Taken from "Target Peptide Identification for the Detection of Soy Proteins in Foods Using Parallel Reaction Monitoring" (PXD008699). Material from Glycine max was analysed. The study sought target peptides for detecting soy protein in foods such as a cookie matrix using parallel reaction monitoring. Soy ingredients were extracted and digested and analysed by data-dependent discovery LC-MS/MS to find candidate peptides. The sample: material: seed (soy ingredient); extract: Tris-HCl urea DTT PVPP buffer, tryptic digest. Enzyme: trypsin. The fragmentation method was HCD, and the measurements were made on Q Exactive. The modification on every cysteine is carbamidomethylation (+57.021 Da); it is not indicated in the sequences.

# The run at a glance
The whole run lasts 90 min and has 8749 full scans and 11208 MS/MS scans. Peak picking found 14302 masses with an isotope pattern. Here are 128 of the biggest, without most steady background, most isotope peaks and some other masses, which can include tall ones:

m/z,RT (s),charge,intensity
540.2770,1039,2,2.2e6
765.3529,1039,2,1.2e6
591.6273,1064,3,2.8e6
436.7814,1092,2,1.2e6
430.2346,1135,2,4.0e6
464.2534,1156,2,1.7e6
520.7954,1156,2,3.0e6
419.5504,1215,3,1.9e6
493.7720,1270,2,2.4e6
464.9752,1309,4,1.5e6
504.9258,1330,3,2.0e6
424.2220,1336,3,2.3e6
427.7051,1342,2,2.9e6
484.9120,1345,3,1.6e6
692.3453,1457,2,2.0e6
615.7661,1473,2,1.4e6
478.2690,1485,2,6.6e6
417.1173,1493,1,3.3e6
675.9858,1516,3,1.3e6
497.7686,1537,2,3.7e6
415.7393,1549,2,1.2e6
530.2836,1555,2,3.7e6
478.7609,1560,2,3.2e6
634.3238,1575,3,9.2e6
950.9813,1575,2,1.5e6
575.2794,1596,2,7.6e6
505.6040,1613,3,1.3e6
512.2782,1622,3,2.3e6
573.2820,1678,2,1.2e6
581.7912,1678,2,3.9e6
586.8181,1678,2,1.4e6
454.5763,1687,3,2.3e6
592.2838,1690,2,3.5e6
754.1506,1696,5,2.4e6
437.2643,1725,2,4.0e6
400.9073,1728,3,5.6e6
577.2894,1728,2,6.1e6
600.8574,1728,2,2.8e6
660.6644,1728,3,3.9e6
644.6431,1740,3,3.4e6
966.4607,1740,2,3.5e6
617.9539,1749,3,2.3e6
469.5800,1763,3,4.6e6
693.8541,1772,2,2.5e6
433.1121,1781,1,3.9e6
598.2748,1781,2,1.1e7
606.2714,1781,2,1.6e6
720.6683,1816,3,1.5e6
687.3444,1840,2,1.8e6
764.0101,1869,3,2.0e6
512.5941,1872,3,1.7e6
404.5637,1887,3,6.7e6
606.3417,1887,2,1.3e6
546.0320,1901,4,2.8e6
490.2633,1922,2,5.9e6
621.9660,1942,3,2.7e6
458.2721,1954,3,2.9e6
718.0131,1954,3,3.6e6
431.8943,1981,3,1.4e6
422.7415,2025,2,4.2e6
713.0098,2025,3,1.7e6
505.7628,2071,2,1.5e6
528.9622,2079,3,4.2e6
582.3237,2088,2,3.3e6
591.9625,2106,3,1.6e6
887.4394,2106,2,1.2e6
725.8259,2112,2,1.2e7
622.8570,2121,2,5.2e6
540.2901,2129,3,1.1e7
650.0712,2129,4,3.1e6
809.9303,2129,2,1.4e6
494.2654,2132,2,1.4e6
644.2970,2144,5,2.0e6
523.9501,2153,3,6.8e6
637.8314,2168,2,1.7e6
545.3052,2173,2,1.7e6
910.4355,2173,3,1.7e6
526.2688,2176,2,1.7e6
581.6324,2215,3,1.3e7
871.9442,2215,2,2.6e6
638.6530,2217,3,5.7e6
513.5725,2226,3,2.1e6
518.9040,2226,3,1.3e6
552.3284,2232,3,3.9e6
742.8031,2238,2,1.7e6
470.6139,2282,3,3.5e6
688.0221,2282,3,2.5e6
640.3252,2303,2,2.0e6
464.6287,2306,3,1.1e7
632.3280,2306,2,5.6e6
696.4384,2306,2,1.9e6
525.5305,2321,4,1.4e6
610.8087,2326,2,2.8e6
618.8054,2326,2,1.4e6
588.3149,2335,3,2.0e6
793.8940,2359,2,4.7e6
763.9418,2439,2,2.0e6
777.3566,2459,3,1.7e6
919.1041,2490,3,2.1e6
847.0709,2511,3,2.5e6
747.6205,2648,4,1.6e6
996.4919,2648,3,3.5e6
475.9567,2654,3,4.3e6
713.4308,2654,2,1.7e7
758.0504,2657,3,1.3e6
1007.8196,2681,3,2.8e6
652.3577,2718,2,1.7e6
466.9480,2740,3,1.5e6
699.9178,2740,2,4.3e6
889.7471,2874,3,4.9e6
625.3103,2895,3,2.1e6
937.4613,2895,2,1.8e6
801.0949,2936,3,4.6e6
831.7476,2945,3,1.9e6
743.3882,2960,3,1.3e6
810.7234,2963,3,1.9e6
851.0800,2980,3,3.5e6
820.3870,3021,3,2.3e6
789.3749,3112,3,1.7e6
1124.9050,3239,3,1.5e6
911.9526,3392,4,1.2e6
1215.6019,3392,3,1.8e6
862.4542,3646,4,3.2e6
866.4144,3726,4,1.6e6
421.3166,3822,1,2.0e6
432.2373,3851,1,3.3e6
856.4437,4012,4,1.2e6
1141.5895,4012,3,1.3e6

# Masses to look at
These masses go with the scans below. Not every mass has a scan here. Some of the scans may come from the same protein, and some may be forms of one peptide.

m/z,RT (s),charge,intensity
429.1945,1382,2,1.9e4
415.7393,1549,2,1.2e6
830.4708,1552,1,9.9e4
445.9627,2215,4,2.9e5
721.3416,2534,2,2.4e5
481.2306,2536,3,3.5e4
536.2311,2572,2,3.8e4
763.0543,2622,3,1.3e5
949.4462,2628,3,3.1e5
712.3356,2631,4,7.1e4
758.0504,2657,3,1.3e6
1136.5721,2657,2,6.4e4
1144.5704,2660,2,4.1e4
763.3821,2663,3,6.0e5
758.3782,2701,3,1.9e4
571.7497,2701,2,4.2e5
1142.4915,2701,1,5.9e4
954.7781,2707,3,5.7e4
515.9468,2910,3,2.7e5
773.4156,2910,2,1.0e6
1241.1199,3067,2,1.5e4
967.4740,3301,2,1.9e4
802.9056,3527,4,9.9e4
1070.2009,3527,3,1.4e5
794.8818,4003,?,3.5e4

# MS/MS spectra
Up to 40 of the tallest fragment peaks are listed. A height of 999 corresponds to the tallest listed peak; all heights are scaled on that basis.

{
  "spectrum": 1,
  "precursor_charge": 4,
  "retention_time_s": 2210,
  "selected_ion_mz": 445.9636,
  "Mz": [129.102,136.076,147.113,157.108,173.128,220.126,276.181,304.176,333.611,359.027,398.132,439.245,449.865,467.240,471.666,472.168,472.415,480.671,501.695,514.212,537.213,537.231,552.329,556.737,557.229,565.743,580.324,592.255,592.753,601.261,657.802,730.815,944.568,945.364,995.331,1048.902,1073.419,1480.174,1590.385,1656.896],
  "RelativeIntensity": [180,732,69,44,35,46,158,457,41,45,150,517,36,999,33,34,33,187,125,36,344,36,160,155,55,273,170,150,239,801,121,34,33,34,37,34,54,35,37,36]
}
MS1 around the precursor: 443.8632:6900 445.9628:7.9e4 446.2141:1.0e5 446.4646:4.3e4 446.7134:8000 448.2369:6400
Identified fragments: no ion series assigned
Top hit: unknown

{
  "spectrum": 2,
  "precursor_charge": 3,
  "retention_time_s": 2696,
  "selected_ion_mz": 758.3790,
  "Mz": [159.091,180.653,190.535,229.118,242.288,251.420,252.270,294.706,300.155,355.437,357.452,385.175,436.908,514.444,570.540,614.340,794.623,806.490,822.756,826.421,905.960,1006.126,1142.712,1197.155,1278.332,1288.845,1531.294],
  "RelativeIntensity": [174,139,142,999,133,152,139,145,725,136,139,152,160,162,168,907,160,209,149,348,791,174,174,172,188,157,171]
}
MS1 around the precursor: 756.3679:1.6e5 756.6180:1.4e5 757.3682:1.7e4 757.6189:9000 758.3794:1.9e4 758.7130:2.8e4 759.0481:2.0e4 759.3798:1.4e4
Identified fragments: 614.34 y5, 826.42 y7, 905.96 y16^2, 229.12 b2, 300.16 b3, 159.09 immonium W
Top hit: IN(+0.98)AYPSVDLVMDKPN(+0.98)GPVWR - 85%; something unlisted - 15%
From: Basic 7S globulin (BG, P13917) (or a close relative)

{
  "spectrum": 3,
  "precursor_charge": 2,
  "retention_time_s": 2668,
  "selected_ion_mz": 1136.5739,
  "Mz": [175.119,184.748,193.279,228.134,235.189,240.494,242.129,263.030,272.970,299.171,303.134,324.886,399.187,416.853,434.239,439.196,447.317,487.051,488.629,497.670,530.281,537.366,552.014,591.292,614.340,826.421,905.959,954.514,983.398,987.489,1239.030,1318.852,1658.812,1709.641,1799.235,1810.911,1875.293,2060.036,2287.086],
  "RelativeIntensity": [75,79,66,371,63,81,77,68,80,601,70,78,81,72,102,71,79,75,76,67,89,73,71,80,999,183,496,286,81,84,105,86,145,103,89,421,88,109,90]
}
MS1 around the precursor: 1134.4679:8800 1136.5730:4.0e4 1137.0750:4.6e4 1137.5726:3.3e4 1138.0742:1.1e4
Relative to scan 2, this peptide measures about 0.98 Da lighter. Shared peaks include scan 2's y5, y7 and y16^2. Shifted by that mass: scan 2's b2 to 228.13, b3 to 299.17.
Identified fragments: 175.12 y1, 614.34 y5, 826.42 y7, 954.51 y8, 1810.91 y16, 905.96 y16^2, 987.49 y17^2, 228.13 b2, 299.17 b3, 1658.81 b15, 399.19 internal-PSVD
Top hit: INAYPSVDLVMDKPN(+0.98)GPVWR - 90%
From: Basic 7S globulin (BG, P13917) (or a close relative)

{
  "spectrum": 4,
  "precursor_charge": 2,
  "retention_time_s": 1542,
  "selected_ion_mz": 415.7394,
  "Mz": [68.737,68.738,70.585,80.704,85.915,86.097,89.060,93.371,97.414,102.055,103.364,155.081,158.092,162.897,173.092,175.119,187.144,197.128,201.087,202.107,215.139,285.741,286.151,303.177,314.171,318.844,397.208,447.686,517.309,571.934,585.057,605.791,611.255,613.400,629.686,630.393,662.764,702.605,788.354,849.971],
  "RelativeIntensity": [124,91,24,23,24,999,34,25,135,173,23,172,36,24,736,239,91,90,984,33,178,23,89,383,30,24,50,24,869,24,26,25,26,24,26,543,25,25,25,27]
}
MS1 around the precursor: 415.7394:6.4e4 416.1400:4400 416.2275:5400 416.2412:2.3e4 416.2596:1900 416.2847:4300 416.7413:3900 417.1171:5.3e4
Identified fragments: 175.12 y1, 303.18 y3, 517.31 y5, 630.39 y6, 201.09 b2, 314.17 b3, 158.09 y1-NH3, 286.15 y3-NH3, 397.21 b4-H2O, 173.09 a2, 187.14 internal-IT-CO, 197.13 internal-IT-H2O, 215.14 internal-IT, 86.10 immonium L/I, 102.06 immonium E
Top hit: AEITLGAR - 95%
From: Basic 7S globulin (BG, P13917)

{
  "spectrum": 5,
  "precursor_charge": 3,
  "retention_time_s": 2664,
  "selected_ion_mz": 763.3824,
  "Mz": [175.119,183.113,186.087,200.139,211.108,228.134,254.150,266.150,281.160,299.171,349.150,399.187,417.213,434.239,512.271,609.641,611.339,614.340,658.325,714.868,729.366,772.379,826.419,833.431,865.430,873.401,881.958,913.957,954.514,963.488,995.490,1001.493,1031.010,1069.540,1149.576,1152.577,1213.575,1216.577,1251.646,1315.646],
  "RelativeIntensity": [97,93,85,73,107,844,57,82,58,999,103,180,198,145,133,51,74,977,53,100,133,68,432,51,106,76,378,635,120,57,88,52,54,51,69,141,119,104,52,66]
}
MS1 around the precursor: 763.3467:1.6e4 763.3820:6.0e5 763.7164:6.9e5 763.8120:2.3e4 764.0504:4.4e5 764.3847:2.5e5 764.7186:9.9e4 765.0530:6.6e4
Compared with scan 3, the neutral mass is about 15.99 Da heavier. Recurring here: scan 3's b2, b3, y1, y5, y7 and y8. Shifted by that mass, divided by the ion's charge: scan 3's y16^2 to 913.96, y17^2 to 995.49.
Identified fragments: 175.12 y1, 614.34 y5, 729.37 y6, 826.42 y7, 954.51 y8, 1069.54 y9, 1216.58 y10, 1315.65 y11, 658.33 y11^2, 714.87 y12^2, 772.38 y13^2, 865.43 y15^2, 913.96 y16^2, 995.49 y17^2, 1031.01 y18^2, 228.13 b2, 299.17 b3, 1152.58 y10-CH4SO, 1251.65 y11-CH4SO, 833.43 y15-CH4SO^2, 881.96 y16-CH4SO^2, 963.49 y17-CH4SO^2, 211.11 b2-NH3, 281.16 b3-H2O, 200.14 a2, 186.09 internal-NA, 254.15 internal-GPV, 349.15 internal-NAY, 399.19 internal-PSVD, 512.27 internal-PSVDL, 611.34 internal-PSVDLV
Top hit: INAYPSVDLVM(+15.99)DKPN(+0.98)GPVWR - 99%
From: Basic 7S globulin (BG, P13917) (or a close relative)

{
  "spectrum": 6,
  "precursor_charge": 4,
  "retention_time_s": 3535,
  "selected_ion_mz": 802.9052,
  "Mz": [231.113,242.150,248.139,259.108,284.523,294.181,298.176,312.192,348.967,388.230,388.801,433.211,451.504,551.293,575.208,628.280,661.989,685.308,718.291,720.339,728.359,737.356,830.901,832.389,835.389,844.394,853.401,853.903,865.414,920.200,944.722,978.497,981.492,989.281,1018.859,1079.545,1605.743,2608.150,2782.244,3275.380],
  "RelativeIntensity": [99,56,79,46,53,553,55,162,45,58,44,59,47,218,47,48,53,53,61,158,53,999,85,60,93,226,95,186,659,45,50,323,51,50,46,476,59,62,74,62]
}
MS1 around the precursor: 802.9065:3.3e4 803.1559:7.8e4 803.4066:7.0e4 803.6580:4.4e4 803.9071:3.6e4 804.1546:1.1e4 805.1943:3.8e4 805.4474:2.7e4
Identified fragments: 388.23 y3, 551.29 y4, 737.36 y6, 865.41 y7, 433.21 y7^2, 978.50 y8, 1079.55 y9, 853.40 b14^2, 259.11 b2-NH3, 628.28 b5-H2O, 685.31 b11-NH3^2, 844.39 b14-H2O^2, 248.14 a2, 242.15 internal-LQ, 294.18 internal-TPL-H2O, 312.19 internal-TPL, 853.90 b14^2 M+1
Top hit: QFQNQDIFHDLAFTPLTITLQGEYNVR - 90%
From: Basic 7S globulin (BG, P13917)

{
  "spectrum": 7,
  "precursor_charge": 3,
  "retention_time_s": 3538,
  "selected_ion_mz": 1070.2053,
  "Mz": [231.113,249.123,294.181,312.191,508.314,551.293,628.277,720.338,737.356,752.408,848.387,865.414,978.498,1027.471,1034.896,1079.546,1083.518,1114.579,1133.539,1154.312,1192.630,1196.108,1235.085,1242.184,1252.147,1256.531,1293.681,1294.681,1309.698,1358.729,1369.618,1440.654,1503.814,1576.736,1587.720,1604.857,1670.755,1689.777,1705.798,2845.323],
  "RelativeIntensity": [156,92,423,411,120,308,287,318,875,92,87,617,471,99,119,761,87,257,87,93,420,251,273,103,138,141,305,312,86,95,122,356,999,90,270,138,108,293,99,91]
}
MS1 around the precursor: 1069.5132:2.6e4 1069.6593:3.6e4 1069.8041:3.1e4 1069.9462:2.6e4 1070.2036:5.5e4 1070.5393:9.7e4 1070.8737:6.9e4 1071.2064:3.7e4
The same neutral mass as scan 6, at another charge and at about the same time. Shared peaks include scan 6's y4, y6, y7, y8 and y9.
Identified fragments: 551.29 y4, 737.36 y6, 865.41 y7, 978.50 y8, 1079.55 y9, 1192.63 y10, 1293.68 y11, 1503.81 y13, 752.41 y13^2, 1604.86 y14, 1705.80 b14, 848.39 y7-NH3, 628.28 b5-H2O, 1256.53 b10-NH3, 1369.62 b11-NH3, 1440.65 b12-NH3, 1587.72 b13-NH3, 231.11 internal-FT-H2O, 249.12 internal-FT, 294.18 internal-TPL-H2O, 312.19 internal-TPL, 1294.68 y11 M+1
Top hit: QFQNQDIFHDLAFTPLTITLQGEYNVR - 90%
From: Basic 7S globulin (BG, P13917)

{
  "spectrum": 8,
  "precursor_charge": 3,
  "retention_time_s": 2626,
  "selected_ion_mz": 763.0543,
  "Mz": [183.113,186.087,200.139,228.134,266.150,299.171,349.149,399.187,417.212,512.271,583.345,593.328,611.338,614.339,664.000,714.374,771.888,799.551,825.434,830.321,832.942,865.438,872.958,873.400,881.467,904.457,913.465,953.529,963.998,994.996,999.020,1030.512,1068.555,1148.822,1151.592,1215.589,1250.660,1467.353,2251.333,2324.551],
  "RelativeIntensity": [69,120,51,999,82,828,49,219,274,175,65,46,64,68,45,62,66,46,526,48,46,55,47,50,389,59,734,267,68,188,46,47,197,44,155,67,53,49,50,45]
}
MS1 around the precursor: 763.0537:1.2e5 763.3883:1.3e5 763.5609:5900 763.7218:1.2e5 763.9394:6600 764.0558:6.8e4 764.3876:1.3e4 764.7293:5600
Against scan 5, this peptide measures about 0.98 Da lighter. Recurring here: that scan's b2, b3 and y5. Shifted by that mass, divided by the ion's charge: scan 5's y7 to 825.43, y8 to 953.53, y9 to 1068.56, y10 to 1215.59, y12^2 to 714.37.
Identified fragments: 614.34 y5, 825.43 y7, 953.53 y8, 1068.56 y9, 1215.59 y10, 714.37 y12^2, 771.89 y13^2, 913.47 y16^2, 995.00 y17^2, 1030.51 y18^2, 228.13 b2, 299.17 b3, 1151.59 y10-CH4SO, 1250.66 y11-CH4SO, 881.47 y16-CH4SO^2, 904.46 y16-H2O^2, 200.14 a2, 186.09 internal-NA, 349.15 internal-NAY, 399.19 internal-PSVD, 512.27 internal-PSVDL, 611.34 internal-PSVDLV
Top hit: INAYPSVDLVM(+15.99)DKPNGPVWR - 99%
From: Basic 7S globulin (BG, P13917) (or a close relative)

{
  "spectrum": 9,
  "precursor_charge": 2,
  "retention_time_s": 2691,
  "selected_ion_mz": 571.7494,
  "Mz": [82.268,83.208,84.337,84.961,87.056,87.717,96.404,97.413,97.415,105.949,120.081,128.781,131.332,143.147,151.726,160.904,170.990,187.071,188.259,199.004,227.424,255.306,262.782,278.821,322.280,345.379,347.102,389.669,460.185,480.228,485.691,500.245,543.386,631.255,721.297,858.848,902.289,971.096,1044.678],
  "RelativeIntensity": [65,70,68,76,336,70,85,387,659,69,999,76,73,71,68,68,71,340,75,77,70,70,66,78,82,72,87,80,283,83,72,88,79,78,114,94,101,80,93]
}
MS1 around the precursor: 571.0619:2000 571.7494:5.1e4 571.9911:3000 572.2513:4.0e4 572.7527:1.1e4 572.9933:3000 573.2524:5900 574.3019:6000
Identified fragments: 347.10 b3, 460.19 b4, 721.30 b6, 187.07 y2-NH3, 480.23 internal-FNFA, 87.06 immonium N, 120.08 immonium F
Top hit: CADLFNFANA - 90%
From: Basic 7S globulin (BG, P13917)

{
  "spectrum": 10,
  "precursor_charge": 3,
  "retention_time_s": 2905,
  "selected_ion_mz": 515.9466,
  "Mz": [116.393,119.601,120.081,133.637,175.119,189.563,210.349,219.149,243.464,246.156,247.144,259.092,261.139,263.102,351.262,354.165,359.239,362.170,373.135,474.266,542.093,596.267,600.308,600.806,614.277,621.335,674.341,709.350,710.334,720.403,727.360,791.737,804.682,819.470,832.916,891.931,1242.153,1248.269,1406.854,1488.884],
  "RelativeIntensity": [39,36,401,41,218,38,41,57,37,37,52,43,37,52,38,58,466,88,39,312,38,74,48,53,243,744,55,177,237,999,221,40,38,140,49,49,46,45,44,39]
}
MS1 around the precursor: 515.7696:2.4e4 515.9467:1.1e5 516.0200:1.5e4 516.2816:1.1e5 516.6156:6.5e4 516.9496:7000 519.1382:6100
Identified fragments: 175.12 y1, 246.16 y2, 359.24 y3, 474.27 y4, 621.34 y5, 720.40 y6, 819.47 y7, 614.28 b5, 727.36 b6, 354.17 b3-NH3, 596.27 b5-H2O, 709.35 b6-H2O, 710.33 b6-NH3, 219.15 internal-VF-CO, 247.14 internal-VF, 259.09 internal-EE, 263.10 internal-FD, 362.17 internal-VFD, 373.14 internal-EEN, 120.08 immonium F
Top hit: QLEENLVVFDLAR - 99%
From: Basic 7S globulin (BG, P13917)

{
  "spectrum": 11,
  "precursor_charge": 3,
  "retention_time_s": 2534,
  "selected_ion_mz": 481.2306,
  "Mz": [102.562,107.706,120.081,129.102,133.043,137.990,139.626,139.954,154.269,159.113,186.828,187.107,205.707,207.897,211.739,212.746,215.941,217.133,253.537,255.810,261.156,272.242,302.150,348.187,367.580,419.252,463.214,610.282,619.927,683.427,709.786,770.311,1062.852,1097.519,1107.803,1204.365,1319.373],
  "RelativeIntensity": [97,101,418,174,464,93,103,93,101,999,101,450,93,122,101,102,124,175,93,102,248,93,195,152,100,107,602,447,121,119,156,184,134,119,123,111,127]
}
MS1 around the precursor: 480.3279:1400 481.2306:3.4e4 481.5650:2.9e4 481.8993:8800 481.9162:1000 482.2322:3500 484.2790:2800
Identified fragments: 261.16 y2, 348.19 y3, 463.21 y4, 610.28 y5, 770.31 y6, 187.11 b2, 129.10 y1-H2O, 159.11 a2, 302.15 internal-PFG, 120.08 immonium F, 133.04 immonium C(cam)
Top hit: SVAPFGLCFN(+0.98)SNK - 99%
From: Basic 7S globulin (BG, P13917) (or a close relative)

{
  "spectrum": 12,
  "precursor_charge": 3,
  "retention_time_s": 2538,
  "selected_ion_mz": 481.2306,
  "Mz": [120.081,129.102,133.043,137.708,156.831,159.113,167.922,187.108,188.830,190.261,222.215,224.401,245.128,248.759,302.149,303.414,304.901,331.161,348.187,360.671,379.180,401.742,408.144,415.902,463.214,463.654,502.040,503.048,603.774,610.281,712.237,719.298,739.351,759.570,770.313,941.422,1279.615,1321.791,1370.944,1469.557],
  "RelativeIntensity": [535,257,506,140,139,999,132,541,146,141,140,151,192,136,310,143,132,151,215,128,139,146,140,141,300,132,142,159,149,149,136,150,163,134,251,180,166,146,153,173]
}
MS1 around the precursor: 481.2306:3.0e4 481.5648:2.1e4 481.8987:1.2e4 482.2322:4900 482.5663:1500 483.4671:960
Same precursor as scan 11 and at about the same time. Shared peaks include that scan's b2, y3, y4, y5 and y6.
Identified fragments: 348.19 y3, 463.21 y4, 610.28 y5, 770.31 y6, 187.11 b2, 129.10 y1-H2O, 331.16 y3-NH3, 159.11 a2, 302.15 internal-PFG, 120.08 immonium F, 133.04 immonium C(cam)
Top hit: SVAPFGLCFN(+0.98)SNK - 90%
From: Basic 7S globulin (BG, P13917) (or a close relative)

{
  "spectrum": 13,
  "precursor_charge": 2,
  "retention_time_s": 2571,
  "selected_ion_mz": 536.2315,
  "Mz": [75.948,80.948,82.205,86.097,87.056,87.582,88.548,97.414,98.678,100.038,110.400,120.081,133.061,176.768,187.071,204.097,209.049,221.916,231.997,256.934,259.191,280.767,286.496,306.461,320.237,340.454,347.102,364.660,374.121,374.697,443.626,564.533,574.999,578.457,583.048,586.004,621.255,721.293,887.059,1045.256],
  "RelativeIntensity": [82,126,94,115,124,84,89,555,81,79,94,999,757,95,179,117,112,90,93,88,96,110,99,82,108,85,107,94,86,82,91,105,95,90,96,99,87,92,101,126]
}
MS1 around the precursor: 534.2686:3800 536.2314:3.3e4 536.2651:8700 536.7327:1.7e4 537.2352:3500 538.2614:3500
Identified fragments: 133.06 y1, 204.10 y2, 347.10 b3, 721.29 b6, 187.07 y2-NH3, 86.10 immonium L/I, 87.06 immonium N, 120.08 immonium F
Top hit: CADLFNFAN - 98%
From: Basic 7S globulin (BG, P13917)

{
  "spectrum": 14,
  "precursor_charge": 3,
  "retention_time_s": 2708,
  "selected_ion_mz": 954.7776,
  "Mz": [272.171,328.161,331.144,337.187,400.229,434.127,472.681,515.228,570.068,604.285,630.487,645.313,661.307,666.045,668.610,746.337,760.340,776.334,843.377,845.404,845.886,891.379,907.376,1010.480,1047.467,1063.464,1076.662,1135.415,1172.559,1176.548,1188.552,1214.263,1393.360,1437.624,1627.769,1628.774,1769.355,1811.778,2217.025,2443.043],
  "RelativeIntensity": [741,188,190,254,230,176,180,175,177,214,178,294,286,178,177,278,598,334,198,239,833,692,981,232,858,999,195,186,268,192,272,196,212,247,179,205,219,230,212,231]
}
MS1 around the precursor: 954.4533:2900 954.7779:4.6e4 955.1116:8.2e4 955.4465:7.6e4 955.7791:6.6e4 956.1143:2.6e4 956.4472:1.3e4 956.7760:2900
Identified fragments: 272.17 y2, 400.23 y3, 604.29 y5, 661.31 y6, 776.33 y7, 907.38 y8, 1063.46 y10, 1176.55 y11, 1437.62 y13, 845.89 y16^2, 746.34 b7, 845.40 b8, 1172.56 b11, 843.38 y8-CH4SO, 760.34 y14-NH3^2, 328.16 internal-QAQ, 331.14 internal-CLG, 515.23 internal-PGVTC
Top hit: ISGEDLMVQAQPGVTCLGVMN(+0.98)GGM(+15.99)QPR - 65%; ISGEDLMVQAQPGVTCLGVM(+15.99)N(+0.98)GGMQPR - 25%
Positional isomers that this scan does not fully resolve.
From: Basic 7S globulin (BG, P13917) (or a close relative)

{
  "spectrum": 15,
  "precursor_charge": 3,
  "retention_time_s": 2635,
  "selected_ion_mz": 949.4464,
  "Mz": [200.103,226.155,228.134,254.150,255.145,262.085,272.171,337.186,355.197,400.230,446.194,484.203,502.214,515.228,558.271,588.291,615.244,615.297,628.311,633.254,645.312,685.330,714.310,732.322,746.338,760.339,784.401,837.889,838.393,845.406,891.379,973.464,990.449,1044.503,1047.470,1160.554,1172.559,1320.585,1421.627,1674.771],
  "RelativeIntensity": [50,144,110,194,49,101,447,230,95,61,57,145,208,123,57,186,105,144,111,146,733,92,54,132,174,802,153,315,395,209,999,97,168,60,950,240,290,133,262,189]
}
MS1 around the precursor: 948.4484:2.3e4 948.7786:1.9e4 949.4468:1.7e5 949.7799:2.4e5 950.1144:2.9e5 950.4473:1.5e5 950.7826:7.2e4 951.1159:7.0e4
Identified fragments: 272.17 y2, 400.23 y3, 588.29 y5, 645.31 y6, 760.34 y7, 891.38 y8, 446.19 y8^2, 990.45 y9, 1047.47 y10, 1160.55 y11, 1320.59 y12, 1421.63 y13, 1674.77 y16, 837.89 y16^2, 502.21 b5, 615.30 b6, 746.34 b7, 845.41 b8, 973.46 b9, 1044.50 b10, 1172.56 b11, 255.15 y2-NH3, 484.20 b5-H2O, 200.10 internal-QA, 228.13 internal-VQ, 254.15 internal-PGV, 262.09 internal-TC, 355.20 internal-PGVT, 515.23 internal-PGVTC, 628.31 internal-PGVTCL, 838.39 y16^2 M+1
Top hit: ISGEDLMVQAQPGVTCLGVMN(+0.98)GGMQPR - 99%
From: Basic 7S globulin (BG, P13917) (or a close relative)

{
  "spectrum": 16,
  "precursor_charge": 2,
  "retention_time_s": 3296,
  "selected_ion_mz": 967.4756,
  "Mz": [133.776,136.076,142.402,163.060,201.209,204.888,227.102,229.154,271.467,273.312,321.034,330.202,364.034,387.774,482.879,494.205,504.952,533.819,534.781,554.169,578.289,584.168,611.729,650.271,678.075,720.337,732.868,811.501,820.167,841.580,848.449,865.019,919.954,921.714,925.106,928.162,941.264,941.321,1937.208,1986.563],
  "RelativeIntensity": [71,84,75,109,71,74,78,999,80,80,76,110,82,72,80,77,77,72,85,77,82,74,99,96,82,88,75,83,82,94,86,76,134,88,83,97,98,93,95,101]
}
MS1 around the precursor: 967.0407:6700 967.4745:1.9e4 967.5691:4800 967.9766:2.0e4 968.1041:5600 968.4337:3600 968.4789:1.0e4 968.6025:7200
Identified fragments: 229.15 y2, 330.20 y3, 720.34 b12-H2O^2
Top hit: QFQNQDIFHDLAFTPL - 35%; something unlisted - 65%
From: Basic 7S globulin (BG, P13917), if the peptide is right

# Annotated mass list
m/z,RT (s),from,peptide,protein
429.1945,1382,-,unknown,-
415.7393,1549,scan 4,AEITLGAR,BG
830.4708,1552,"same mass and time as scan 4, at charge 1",AEITLGAR,BG
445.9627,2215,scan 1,unknown,-
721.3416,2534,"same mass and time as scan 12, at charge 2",SVAPFGLCFN(+0.98)SNK,BG (or a close relative)
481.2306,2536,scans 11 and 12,SVAPFGLCFN(+0.98)SNK,BG (or a close relative)
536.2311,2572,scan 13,CADLFNFAN,BG
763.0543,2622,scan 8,INAYPSVDLVM(+15.99)DKPNGPVWR,BG (or a close relative)
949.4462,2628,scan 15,ISGEDLMVQAQPGVTCLGVMN(+0.98)GGMQPR,BG (or a close relative)
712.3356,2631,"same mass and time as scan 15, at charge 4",ISGEDLMVQAQPGVTCLGVMN(+0.98)GGMQPR,BG (or a close relative)
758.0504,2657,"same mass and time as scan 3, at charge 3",INAYPSVDLVMDKPN(+0.98)GPVWR,BG (or a close relative)
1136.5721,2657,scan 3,INAYPSVDLVMDKPN(+0.98)GPVWR,BG (or a close relative)
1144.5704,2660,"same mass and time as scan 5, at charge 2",INAYPSVDLVM(+15.99)DKPN(+0.98)GPVWR,BG (or a close relative)
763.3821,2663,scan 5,INAYPSVDLVM(+15.99)DKPN(+0.98)GPVWR,BG (or a close relative)
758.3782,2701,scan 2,IN(+0.98)AYPSVDLVMDKPN(+0.98)GPVWR,BG (or a close relative)
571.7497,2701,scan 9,CADLFNFANA,BG
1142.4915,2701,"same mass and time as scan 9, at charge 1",CADLFNFANA,BG
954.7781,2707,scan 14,ISGEDLMVQAQPGVTCLGVMN(+0.98)GGM(+15.99)QPR (site uncertain),BG (or a close relative)
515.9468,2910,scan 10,QLEENLVVFDLAR,BG
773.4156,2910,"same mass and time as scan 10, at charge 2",QLEENLVVFDLAR,BG
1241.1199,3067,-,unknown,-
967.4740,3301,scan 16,QFQNQDIFHDLAFTPL (only a guess),"BG, if the peptide is right"
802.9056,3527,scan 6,QFQNQDIFHDLAFTPLTITLQGEYNVR,BG
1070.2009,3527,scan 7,QFQNQDIFHDLAFTPLTITLQGEYNVR,BG
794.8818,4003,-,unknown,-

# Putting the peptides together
- Scans 2, 3, 4, 5, 6, 7, 8, 9, 10, 11, 12, 13, 14 and 15: 8 peptides of Basic 7S globulin (BG, P13917). These scans cover residues 231-257, 321-401 and 418-427 of its 427 residues. 3 of the peptides could also come from a close relative. Scan 16 may belong here too.